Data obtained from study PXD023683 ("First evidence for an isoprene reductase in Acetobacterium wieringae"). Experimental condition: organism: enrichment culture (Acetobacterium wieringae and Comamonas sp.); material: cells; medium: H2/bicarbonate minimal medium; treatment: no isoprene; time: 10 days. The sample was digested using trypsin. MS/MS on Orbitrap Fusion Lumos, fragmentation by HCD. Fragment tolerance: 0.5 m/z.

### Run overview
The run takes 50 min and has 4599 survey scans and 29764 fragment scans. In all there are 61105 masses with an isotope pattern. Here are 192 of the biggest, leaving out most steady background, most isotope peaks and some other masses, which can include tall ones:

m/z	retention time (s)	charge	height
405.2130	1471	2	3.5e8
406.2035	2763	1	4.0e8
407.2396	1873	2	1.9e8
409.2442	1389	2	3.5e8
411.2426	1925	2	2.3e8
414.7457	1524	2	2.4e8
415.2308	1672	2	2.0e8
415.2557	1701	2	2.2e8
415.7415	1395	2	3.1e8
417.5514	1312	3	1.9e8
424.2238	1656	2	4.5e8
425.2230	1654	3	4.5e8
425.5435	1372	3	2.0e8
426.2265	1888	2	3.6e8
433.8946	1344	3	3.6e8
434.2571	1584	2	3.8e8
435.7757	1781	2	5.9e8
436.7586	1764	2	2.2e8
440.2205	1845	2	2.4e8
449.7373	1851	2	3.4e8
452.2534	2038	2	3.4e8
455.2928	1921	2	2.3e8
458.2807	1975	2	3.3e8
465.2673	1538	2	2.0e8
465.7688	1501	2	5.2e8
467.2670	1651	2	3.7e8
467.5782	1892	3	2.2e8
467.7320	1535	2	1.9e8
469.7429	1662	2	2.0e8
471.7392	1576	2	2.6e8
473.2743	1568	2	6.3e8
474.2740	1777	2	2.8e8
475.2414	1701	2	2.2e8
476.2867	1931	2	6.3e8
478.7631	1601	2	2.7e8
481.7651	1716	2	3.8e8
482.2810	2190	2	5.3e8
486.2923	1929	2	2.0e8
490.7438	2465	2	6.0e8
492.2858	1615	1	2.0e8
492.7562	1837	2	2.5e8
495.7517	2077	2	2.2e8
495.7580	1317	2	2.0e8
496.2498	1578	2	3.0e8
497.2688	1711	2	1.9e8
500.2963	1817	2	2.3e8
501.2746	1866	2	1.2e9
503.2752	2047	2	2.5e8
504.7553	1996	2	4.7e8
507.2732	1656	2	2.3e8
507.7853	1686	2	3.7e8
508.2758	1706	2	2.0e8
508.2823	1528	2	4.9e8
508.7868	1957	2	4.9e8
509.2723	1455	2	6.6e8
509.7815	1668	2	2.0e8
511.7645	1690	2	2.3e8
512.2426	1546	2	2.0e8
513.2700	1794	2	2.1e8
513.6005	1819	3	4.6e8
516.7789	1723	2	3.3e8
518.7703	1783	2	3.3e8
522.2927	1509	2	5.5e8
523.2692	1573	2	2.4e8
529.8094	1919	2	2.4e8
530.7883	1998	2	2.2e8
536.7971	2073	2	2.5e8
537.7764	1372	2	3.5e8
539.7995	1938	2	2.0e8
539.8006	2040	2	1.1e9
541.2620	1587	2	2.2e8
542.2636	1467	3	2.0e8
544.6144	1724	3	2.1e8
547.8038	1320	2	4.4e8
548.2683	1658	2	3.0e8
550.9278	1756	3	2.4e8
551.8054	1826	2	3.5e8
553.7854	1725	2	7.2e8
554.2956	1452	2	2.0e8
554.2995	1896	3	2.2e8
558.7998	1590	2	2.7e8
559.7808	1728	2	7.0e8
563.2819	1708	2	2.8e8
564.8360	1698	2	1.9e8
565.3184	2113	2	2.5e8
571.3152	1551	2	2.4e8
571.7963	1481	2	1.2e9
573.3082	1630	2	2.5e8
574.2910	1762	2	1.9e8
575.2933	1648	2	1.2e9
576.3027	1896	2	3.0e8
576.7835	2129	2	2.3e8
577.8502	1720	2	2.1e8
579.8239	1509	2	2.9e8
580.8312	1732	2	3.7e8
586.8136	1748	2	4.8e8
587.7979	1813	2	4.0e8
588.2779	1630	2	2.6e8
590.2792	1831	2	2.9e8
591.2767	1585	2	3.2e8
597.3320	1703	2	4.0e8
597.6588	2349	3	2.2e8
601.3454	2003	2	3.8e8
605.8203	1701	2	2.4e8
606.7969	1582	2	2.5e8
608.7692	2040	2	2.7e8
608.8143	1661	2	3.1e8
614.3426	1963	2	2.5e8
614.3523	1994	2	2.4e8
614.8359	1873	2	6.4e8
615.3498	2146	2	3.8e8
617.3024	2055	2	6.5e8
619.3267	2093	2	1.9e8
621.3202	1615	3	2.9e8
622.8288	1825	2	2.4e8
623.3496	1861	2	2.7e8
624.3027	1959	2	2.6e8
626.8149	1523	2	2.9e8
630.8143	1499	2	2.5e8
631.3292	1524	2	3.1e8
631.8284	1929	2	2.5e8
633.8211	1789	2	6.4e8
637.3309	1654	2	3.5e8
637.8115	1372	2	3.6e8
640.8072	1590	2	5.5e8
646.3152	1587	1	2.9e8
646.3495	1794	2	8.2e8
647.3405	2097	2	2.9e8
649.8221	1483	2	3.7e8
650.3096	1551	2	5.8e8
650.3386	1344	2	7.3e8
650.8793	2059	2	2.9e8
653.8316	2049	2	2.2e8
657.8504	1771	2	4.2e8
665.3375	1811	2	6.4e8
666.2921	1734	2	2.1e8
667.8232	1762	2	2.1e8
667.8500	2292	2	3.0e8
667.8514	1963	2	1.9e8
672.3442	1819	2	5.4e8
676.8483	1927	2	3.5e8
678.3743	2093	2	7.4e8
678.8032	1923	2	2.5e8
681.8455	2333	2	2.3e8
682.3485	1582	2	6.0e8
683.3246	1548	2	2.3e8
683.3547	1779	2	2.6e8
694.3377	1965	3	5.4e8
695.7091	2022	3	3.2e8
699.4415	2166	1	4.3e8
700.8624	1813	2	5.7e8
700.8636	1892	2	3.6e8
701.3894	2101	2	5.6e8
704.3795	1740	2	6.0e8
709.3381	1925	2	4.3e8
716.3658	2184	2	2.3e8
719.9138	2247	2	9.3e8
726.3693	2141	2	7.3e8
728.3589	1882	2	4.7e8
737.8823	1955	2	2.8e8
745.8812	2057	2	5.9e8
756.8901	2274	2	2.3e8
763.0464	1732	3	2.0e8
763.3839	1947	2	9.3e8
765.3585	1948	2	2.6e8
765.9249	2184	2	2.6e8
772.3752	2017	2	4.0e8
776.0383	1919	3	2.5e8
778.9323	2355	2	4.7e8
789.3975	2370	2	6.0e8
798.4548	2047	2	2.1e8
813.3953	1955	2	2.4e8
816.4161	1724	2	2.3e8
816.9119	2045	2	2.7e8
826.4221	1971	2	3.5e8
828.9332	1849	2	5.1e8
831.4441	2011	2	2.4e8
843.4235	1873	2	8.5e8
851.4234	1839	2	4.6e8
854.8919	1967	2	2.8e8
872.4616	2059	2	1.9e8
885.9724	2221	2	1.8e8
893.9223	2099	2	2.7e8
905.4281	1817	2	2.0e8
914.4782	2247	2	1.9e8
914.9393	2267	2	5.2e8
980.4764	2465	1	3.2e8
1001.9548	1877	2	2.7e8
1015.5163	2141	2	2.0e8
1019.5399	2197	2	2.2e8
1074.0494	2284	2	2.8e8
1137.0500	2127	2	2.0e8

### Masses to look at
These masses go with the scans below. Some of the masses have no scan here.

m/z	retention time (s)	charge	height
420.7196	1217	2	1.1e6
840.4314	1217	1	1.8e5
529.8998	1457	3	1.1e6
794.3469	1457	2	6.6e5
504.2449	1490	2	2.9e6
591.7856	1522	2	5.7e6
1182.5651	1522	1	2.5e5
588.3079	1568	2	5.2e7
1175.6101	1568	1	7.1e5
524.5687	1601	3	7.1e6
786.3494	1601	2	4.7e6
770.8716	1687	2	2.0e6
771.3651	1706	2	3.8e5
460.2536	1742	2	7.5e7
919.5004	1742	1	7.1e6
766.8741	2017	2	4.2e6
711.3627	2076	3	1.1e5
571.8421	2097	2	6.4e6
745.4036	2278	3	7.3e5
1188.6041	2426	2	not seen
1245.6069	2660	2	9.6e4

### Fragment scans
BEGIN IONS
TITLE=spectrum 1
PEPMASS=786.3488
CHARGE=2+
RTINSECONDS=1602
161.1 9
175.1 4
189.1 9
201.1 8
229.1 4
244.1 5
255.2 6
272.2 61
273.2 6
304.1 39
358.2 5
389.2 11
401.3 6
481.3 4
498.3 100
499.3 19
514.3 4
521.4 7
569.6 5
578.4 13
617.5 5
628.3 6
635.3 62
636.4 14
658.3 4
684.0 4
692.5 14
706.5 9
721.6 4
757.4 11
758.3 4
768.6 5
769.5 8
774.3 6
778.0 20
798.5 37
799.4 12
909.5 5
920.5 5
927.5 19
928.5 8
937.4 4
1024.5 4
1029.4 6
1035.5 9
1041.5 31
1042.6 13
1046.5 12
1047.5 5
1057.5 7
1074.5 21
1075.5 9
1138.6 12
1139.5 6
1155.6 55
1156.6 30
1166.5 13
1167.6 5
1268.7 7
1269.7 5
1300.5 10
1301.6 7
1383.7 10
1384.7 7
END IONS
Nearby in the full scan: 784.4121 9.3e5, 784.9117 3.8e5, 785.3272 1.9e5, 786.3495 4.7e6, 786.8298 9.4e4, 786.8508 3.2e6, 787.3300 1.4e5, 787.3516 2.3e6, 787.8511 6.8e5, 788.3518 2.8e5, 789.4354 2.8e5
Potential peptides:
  GMDINNEYHPEPR: 99%
Fragment annotation:
a2	161.1
y1	175.1
b2	189.1
y2-17	255.2
y2	272.2
b3	304.1
a4	389.2
y3	401.3
y4-17	481.3
y4	498.3
y4+i	499.3
b5-17	514.3
y8(2+)	521.4
y9(2+)	578.4
b6-17	628.3
y5	635.3
y5+i	636.4
y11(2+)	692.5
b7-17	757.4
b7-17+i	758.3
b7	774.3
y6	798.5
y6+i	799.4
b8-17	920.5
y7	927.5
y7+i	928.5
b8	937.4
y8-17	1024.5
y8	1041.5
y8+i	1042.6
a9	1046.5
b9-17	1057.5
b9	1074.5
b9+i	1075.5
y9-17	1138.6
y9-17+i	1139.5
y9	1155.6
y9+i	1156.6
y10	1268.7
y10+i	1269.7
b11	1300.5
b11+i	1301.6
y11	1383.7
y11+i	1384.7

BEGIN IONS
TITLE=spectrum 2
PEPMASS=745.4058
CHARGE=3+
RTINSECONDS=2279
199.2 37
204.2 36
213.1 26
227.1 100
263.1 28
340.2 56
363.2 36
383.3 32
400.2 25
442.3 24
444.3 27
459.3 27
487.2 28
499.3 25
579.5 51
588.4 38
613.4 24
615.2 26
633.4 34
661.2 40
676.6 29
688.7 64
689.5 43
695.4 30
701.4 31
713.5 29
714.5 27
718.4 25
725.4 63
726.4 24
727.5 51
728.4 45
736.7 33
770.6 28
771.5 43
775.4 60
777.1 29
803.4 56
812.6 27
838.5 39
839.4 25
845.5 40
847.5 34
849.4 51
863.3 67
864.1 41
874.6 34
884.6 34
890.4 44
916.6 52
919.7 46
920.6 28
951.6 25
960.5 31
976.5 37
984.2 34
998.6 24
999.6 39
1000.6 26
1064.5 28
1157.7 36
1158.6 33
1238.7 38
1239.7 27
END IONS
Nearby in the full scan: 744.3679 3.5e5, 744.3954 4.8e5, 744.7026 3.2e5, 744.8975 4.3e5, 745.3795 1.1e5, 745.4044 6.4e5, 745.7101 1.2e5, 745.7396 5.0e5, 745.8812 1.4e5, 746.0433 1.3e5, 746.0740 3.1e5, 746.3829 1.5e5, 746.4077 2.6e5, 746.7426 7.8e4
Potential peptides:
  AVPEITANSLDATLIHEAAIGK: 99%
Fragment annotation:
y2	204.2
y5-17 or b9(2+)	442.3
y5	459.3
y6	588.4
y18(3+)	613.4
b13-18(2+)	633.4
y13(2+)	676.6
y7	725.4
y7+i	726.4
y15(2+)	777.1
y16(2+)	812.6
y8	838.5
y8+i	839.4
y17(2+)	863.3
y18(2+)	919.7
y9	951.6
y19(2+)	984.2
y12	1238.7
y12+i	1239.7

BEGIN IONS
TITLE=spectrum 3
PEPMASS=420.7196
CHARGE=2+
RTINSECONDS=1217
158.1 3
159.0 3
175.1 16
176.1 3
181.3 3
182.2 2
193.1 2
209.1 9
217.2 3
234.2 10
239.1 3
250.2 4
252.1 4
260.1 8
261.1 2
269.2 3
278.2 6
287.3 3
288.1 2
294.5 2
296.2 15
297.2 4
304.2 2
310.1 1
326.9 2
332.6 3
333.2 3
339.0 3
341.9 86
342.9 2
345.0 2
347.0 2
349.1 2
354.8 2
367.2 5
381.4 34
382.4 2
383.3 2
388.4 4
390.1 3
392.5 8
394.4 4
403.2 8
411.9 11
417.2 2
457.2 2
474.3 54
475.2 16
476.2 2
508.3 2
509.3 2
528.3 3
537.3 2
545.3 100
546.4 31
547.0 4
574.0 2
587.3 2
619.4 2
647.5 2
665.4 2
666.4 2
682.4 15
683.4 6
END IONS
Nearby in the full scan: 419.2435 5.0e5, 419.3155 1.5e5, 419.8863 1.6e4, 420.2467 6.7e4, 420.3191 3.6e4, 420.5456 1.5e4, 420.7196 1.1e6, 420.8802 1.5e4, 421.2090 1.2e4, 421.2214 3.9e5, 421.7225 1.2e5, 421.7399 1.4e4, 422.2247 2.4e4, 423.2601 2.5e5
Potential peptides:
  ASHAIDAR: 95%
Fragment annotation:
y1-17	158.1
y1	175.1
b3-18	278.2
b3	296.2
y6(2+)	341.9
b4	367.2
precursor-18(2+)	411.9
y4	474.3
y4+i	475.2
y5-17	528.3
y5	545.3
y5+i	546.4
y6-17	665.4
b7	666.4
y6	682.4
y6+i	683.4

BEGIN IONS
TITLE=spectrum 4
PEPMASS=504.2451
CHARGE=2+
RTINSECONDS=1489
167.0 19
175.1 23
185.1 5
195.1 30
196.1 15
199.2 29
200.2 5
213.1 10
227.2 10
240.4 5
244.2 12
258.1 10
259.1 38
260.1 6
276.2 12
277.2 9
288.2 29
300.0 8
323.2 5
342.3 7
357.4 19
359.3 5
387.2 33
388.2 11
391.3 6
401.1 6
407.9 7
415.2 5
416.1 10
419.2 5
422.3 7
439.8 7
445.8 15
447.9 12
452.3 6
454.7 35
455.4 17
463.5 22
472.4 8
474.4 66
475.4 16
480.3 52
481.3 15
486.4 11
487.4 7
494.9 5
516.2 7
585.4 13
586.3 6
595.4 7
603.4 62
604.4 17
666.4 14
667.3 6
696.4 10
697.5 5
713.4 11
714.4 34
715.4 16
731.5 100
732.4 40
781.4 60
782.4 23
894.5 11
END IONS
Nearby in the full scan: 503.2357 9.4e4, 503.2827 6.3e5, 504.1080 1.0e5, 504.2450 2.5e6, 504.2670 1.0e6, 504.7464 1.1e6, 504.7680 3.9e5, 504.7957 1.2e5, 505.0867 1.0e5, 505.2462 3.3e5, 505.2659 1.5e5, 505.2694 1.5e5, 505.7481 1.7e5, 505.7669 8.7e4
Potential peptides: no confident match

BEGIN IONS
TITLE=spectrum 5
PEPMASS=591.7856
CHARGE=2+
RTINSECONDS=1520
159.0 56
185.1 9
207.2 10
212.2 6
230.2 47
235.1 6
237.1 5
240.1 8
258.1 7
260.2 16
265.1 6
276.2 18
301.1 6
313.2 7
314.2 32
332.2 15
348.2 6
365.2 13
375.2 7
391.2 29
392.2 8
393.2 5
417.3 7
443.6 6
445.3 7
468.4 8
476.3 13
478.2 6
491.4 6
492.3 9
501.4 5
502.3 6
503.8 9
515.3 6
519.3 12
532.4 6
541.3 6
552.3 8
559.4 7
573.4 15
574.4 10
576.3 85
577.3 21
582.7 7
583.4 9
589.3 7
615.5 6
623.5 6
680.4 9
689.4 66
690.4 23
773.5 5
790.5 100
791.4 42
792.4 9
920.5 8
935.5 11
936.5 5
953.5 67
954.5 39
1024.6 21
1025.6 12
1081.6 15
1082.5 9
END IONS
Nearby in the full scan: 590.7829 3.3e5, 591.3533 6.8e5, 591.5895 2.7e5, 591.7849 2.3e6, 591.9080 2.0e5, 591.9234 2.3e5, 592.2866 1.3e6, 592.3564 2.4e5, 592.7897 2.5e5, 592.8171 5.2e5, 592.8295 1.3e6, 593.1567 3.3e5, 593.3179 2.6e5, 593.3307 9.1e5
Potential peptides:
  TGAYTIGQDEK: 99%
Fragment annotation:
b2	159.0
b3-18	212.2
b3	230.2
y2-18	258.1
y2	276.2
a4	365.2
b4-18	375.2
y3	391.2
y3+i	392.2
b5-18	476.3
y4-17	502.3
y9-18(2+)	503.8
y4	519.3
y10(2+)	541.3
y5	576.3
y5+i	577.3
b6-18	589.3
y6	689.4
y6+i	690.4
y7-17	773.5
y7	790.5
y7+i	791.4
y8-18	935.5
y8	953.5
y8+i	954.5
y9	1024.6
y9+i	1025.6
y10	1081.6
y10+i	1082.5

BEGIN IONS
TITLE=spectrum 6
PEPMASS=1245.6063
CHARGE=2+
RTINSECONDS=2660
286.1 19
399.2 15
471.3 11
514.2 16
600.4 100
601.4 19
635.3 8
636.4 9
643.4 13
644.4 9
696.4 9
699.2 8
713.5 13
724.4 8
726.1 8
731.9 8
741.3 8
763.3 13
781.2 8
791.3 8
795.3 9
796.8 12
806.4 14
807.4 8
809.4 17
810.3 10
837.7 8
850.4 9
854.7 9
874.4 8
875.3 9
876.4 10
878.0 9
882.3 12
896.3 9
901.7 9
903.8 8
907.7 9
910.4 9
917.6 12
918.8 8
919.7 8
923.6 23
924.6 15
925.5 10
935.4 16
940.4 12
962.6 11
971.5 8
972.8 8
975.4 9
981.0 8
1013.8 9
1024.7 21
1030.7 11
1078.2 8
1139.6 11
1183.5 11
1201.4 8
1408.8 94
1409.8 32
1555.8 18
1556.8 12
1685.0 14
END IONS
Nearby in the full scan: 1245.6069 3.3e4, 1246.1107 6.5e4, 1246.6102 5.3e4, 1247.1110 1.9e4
Potential peptides:
  [Carbamyl]-ELLDEYEFPGDDTPIIPGSALR: 90%
Fragment annotation:
b2	286.1
b3	399.2
b4	514.2
y6	600.4
y6+i	601.4
b5	643.4
y7-17	696.4
y7	713.5
b6	806.4
b6+i	807.4
y8-17	809.4
y8-17+i	810.3
y9	923.6
y9+i	924.6
b7	935.4
y10	1024.7
y11	1139.6
y14	1408.8
y14+i	1409.8
y15	1555.8
y15+i	1556.8
y16	1685.0

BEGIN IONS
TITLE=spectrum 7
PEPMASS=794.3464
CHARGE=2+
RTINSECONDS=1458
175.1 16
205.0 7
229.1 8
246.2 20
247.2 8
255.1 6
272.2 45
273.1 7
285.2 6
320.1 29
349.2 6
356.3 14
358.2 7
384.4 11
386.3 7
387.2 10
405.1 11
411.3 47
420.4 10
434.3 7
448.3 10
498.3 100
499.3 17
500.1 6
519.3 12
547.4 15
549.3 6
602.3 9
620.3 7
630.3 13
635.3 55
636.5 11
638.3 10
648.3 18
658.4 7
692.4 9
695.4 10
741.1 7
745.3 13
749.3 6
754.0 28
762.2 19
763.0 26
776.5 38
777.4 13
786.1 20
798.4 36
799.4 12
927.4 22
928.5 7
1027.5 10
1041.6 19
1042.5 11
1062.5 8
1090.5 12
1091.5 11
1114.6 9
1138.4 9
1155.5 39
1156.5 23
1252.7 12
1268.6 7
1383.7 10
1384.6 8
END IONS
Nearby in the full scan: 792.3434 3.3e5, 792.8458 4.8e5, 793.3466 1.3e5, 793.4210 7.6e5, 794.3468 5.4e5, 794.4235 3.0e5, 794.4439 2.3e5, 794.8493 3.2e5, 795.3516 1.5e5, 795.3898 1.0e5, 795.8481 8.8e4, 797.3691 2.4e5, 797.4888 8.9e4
Against scan 1, this peptide measures about 16.00 Da heavier. The peaks in common include scan 1's y5, y6, y7, y8, y9, y10, y11 and y11(2+). Shifted by that mass: that scan's b2 to 205.0, b3 to 320.1, b9 to 1090.5.
Potential peptides:
  GM[Oxidation]DINNEYHPEPR: 99%
Fragment annotation:
y1	175.1
b2	205.0
y2-17	255.1
y2	272.2
b3	320.1
a4	405.1
y4	498.3
y4+i	499.3
a5	519.3
b5	547.4
y5	635.3
y5+i	636.5
y11(2+)	692.4
y6	798.4
y6+i	799.4
y7	927.4
y7+i	928.5
y8	1041.6
y8+i	1042.5
a9	1062.5
b9	1090.5
y9	1155.5
y9+i	1156.5
y10	1268.6
y11	1383.7
y11+i	1384.6

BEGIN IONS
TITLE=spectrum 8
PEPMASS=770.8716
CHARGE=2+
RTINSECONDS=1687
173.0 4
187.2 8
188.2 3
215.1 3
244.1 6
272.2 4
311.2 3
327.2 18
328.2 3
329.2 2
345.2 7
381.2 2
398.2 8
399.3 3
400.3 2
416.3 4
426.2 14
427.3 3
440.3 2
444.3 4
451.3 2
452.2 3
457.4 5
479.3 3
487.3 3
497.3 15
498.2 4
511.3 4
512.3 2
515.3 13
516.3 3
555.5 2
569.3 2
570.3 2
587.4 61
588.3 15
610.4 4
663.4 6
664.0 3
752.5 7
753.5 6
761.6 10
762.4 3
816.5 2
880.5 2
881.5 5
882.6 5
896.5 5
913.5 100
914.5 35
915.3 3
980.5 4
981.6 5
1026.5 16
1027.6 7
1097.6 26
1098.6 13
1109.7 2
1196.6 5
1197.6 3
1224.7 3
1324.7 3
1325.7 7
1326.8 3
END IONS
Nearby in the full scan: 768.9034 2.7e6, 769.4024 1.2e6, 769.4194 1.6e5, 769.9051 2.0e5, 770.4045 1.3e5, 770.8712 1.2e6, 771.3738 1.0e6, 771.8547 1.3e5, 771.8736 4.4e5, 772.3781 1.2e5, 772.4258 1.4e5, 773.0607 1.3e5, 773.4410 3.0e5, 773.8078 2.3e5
Potential peptides:
  DGATVAIPNDPSNGGR: 99%
Fragment annotation:
b2	173.0
y2-17	215.1
b3	244.1
y3-17	272.2
b4-18	327.2
b4	345.2
a5	416.3
b5-18	426.2
b5-18+i	427.3
b5	444.3
y9(2+)	457.4
a6	487.3
b6-18	497.3
b6	515.3
b6+i	516.3
y6-18	569.3
y6-17	570.3
y6	587.4
y6+i	588.3
b7-18	610.4
precursor-18(2+)	761.6
y8	816.5
y9-17	896.5
y9	913.5
y9+i	914.5
y10	1026.5
y10+i	1027.6
y11	1097.6
y11+i	1098.6
y12	1196.6
y12+i	1197.6

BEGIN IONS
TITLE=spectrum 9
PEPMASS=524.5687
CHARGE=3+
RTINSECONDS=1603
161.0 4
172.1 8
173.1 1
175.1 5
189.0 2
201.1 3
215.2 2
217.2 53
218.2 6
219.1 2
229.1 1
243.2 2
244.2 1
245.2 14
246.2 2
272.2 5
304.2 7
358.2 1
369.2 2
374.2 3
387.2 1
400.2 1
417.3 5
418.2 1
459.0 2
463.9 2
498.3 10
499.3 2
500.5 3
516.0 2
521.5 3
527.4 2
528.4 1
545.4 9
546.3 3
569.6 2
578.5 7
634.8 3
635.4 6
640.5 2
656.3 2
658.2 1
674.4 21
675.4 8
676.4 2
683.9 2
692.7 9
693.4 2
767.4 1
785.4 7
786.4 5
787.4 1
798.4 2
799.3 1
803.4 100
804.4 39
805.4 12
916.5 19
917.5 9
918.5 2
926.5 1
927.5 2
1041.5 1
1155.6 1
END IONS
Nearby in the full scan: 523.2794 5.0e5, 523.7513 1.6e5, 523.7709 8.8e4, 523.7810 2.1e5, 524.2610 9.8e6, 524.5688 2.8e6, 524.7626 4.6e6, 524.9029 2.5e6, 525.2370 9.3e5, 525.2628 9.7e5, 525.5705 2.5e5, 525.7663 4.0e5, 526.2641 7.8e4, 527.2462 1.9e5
The same neutral mass as scan 1, at another charge and at about the same time. Recurring here: that scan's y4, y5, y6, y7, y8(2+), y9, y9(2+) and y11(2+).
Potential peptides:
  GMDINNEYHPEPR: 90%
Fragment annotation:
a2	161.0
b2-17	172.1
y1	175.1
y3(2+)	201.1
y2	272.2
b3	304.2
b4	417.3
b4+i	418.2
y4	498.3
y4+i	499.3
y8(2+)	521.5
y9(2+)	578.5
y10(2+)	634.8
y5	635.4
y11(2+)	692.7
y6	798.4
y6+i	799.3
y7	927.5
y9	1155.6

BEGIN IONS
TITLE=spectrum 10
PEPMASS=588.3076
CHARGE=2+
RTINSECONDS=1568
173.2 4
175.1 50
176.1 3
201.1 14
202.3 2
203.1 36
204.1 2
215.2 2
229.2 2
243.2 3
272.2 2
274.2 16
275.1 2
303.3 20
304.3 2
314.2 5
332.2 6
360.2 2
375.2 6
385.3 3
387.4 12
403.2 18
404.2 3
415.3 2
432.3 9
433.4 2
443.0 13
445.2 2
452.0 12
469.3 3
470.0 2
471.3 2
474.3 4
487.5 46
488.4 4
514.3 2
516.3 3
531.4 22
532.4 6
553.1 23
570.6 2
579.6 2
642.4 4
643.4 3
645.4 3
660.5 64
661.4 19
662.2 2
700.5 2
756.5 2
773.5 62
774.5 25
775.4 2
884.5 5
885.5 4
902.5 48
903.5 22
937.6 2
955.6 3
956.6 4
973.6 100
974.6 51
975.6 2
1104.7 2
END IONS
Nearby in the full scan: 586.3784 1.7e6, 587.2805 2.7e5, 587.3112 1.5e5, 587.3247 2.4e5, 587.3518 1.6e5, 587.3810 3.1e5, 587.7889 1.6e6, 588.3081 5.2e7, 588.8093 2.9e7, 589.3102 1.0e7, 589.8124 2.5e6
Potential peptides:
  AMAEIEVEKR: 99%
Fragment annotation:
a2 or y1	175.1
b2	203.1
b3	274.2
y2	303.3
a4	375.2
b4-18	385.3
y6(2+)	387.4
b4	403.2
b4+i	404.2
y3-17	415.3
y3	432.3
y3+i	433.4
y7-18(2+)	443.0
y7(2+)	452.0
y8(2+)	487.5
y4-17	514.3
b5	516.3
y4	531.4
y4+i	532.4
y9(2+)	553.1
precursor-18(2+)	579.6
y5-18	642.4
b6	645.4
y5	660.5
y5+i	661.4
y6-17	756.5
y6	773.5
y6+i	774.5
y7-18	884.5
y7	902.5
y7+i	903.5
y8-18	955.6
y8-17	956.6
y8	973.6
y8+i	974.6
y9	1104.7

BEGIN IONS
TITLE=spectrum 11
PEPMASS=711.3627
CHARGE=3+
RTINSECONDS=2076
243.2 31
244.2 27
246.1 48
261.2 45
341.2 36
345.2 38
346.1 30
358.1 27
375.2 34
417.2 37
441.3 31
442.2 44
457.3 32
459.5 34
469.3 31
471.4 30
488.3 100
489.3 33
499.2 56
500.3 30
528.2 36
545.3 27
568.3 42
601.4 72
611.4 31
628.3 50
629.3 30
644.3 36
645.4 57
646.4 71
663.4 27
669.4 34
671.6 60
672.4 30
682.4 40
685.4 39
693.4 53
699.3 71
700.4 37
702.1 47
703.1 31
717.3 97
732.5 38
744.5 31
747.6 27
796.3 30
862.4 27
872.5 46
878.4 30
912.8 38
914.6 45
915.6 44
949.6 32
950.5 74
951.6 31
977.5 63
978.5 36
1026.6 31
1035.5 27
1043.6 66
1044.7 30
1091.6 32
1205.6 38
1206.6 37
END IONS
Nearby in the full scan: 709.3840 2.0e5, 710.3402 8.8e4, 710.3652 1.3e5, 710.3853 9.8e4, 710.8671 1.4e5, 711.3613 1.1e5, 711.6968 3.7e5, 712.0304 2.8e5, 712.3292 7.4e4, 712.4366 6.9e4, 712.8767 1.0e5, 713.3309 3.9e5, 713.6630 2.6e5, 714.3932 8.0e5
Potential peptides:
  IM[Oxidation]VKPNEVNDDEMILLSR: 90%
Fragment annotation:
b2	261.2
y3-17	358.1
y3	375.2
y4 or b4	488.3
y5	601.4
b6	699.3
b6+i	700.4
y12(2+)	717.3
y6	732.5
y9	1091.6
y10	1205.6

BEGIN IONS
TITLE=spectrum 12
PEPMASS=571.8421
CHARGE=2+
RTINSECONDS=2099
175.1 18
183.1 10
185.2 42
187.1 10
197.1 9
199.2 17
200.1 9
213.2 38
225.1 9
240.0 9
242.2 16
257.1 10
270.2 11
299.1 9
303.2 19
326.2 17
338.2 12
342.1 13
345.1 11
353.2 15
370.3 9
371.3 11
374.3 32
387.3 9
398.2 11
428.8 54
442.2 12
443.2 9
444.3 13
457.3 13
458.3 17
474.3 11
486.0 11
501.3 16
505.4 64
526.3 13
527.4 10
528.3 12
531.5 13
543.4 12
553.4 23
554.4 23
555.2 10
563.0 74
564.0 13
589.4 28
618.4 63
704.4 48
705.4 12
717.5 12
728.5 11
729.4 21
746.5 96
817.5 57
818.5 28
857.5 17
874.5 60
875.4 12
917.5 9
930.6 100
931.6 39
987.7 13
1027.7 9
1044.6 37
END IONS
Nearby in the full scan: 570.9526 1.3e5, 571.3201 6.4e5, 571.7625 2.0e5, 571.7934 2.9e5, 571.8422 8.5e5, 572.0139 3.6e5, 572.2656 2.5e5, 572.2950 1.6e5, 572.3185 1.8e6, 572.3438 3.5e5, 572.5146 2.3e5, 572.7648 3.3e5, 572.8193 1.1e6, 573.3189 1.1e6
Potential peptides:
  VIIIDDSIVR: 99%
Fragment annotation:
y1	175.1
a2	185.2
b2	213.2
b3	326.2
y3-17	370.3
y3	387.3
y4	474.3
a5	526.3
precursor-18(2+)	563.0
y5	589.4
y6	704.4
y6+i	705.4
a7	728.5
y7	817.5
y7+i	818.5
y8	930.6
y8+i	931.6

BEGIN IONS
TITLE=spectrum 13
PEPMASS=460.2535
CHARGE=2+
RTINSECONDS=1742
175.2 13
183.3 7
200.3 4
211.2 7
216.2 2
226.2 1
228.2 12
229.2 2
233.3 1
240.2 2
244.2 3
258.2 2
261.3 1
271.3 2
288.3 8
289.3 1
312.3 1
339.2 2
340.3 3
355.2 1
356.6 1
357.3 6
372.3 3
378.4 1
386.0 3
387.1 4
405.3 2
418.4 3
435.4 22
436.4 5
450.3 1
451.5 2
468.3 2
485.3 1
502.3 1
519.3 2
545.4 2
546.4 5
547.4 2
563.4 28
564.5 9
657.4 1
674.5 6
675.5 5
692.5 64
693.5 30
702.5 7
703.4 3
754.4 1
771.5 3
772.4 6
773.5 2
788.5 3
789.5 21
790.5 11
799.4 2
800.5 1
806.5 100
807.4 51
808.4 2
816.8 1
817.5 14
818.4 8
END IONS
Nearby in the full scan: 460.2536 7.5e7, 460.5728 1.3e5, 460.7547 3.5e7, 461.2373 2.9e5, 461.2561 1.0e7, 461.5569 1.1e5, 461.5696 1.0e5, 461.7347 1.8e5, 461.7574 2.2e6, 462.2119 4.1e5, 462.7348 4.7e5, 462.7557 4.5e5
Potential peptides:
  INEQFIR: 99%
Fragment annotation:
y1	175.2
a2	200.3
b2-17	211.2
b2	228.2
y2	288.3
b3-17	340.3
b3	357.3
y3-17	418.4
y3	435.4
y3+i	436.4
y4-17	546.4
y4-17+i	547.4
y4	563.4
y4+i	564.5
y5-18	674.5
y5	692.5
y5+i	693.5
y6-18	788.5
y6-17	789.5
y6-17+i	790.5
y6	806.5
y6+i	807.4

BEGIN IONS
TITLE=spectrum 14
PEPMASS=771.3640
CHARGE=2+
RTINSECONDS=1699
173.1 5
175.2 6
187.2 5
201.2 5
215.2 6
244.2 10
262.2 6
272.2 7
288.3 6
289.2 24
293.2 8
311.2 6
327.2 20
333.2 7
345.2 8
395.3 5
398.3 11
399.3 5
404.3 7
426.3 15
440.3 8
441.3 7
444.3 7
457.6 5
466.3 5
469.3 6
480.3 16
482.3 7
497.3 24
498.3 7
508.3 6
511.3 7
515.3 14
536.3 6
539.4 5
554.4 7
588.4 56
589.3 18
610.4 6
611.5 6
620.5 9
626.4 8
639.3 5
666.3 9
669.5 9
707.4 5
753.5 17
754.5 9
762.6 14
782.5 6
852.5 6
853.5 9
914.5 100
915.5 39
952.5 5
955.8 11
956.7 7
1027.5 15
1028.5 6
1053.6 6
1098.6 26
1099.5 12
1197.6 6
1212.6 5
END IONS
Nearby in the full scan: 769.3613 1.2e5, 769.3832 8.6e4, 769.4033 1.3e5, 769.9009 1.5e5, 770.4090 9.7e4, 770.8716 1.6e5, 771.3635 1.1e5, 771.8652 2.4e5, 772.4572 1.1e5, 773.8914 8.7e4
Relative to scan 8, this peptide measures about 0.98 Da heavier. Shared peaks include that scan's b2, b3, b4, b5 and b6.
Potential peptides:
  DGATVAIPNDPSN[Deamidated]GGR: 98%
Fragment annotation:
b2	173.1
y1	175.2
y2-17	215.2
b3	244.2
y3-17	272.2
y3	289.2
b4-18	327.2
b4	345.2
y4	404.3
b5-18	426.3
b5	444.3
b6-18	497.3
b6	515.3
y6	588.4
y6+i	589.3
b7-18	610.4
b8-18	707.4
precursor-18(2+)	762.6
y9	914.5
y9+i	915.5
y10	1027.5
y10+i	1028.5
y11	1098.6
y11+i	1099.5
y12	1197.6

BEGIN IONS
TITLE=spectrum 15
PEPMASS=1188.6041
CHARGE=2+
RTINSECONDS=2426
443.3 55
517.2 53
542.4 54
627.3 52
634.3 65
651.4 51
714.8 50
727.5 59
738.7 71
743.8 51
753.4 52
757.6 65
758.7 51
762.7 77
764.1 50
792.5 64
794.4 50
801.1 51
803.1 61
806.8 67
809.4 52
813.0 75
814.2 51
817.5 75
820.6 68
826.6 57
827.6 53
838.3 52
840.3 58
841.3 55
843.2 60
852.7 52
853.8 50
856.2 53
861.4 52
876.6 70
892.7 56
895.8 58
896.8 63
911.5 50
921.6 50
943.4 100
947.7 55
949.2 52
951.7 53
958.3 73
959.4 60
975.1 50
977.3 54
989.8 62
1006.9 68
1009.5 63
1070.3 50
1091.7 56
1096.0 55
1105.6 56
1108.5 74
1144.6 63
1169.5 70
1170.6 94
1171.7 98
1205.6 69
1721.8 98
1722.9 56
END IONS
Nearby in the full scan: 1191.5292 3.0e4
Potential peptides:
  TLIDLVSESNVSELEITEAEGK: 70%
Fragment annotation:
b4	443.3
y6	634.3
y14(2+)	753.4
y16(2+)	861.4
y8	876.6
b9	958.3
b11	1171.7
y11	1205.6
y16	1721.8
y16+i	1722.9

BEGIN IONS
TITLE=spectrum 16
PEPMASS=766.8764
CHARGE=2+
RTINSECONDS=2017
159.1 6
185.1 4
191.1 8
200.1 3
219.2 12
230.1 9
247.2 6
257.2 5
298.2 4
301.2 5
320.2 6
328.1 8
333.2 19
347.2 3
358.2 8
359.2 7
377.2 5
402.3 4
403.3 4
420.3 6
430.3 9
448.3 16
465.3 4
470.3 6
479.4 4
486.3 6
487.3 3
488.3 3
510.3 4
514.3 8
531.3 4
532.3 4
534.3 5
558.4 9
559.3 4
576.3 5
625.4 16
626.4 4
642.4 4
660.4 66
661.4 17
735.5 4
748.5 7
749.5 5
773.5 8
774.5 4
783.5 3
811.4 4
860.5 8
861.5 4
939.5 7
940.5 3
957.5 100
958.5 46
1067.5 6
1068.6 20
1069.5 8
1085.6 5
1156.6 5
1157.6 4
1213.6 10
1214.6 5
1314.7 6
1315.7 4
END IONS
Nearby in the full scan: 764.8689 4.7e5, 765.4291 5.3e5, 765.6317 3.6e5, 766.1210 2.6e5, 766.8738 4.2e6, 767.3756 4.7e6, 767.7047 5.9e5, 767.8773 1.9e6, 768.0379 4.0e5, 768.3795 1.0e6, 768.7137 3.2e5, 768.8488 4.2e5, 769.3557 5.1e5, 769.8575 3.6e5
Potential peptides:
  FATGAQPSLPDDWK: 90%
Fragment annotation:
Imm-W	159.1
a2	191.1
b2	219.2
b3	320.2
y2	333.2
b4	377.2
a5	420.3
b5-18 or y3-18	430.3
y3 or b5	448.3
y8(2+)	479.4
b6-18	558.4
b6	576.3
y5-18	642.4
y5	660.4
y5+i	661.4
y6	773.5
y6+i	774.5
y7	860.5
y7+i	861.5
y8-18	939.5
y8	957.5
y8+i	958.5
b11-17 or y9-17	1068.6
y10	1156.6
y10+i	1157.6
y11	1213.6
y11+i	1214.6
y12	1314.7
y12+i	1315.7

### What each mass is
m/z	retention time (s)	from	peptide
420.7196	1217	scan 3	ASHAIDAR
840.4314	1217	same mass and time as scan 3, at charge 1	ASHAIDAR
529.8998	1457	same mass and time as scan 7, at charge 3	GM[Oxidation]DINNEYHPEPR
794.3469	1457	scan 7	GM[Oxidation]DINNEYHPEPR
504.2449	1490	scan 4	unknown
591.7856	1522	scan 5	TGAYTIGQDEK
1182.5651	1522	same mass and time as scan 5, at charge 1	TGAYTIGQDEK
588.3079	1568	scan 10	AMAEIEVEKR
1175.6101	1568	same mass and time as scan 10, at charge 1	AMAEIEVEKR
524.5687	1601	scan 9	GMDINNEYHPEPR
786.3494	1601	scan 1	GMDINNEYHPEPR
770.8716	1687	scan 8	DGATVAIPNDPSNGGR
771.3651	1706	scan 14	DGATVAIPNDPSN[Deamidated]GGR
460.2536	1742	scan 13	INEQFIR
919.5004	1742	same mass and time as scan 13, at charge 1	INEQFIR
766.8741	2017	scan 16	FATGAQPSLPDDWK
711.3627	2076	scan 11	IM[Oxidation]VKPNEVNDDEMILLSR
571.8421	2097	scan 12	VIIIDDSIVR
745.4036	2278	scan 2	AVPEITANSLDATLIHEAAIGK
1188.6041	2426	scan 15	TLIDLVSESNVSELEITEAEGK (uncertain)
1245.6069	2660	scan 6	[Carbamyl]-ELLDEYEFPGDDTPIIPGSALR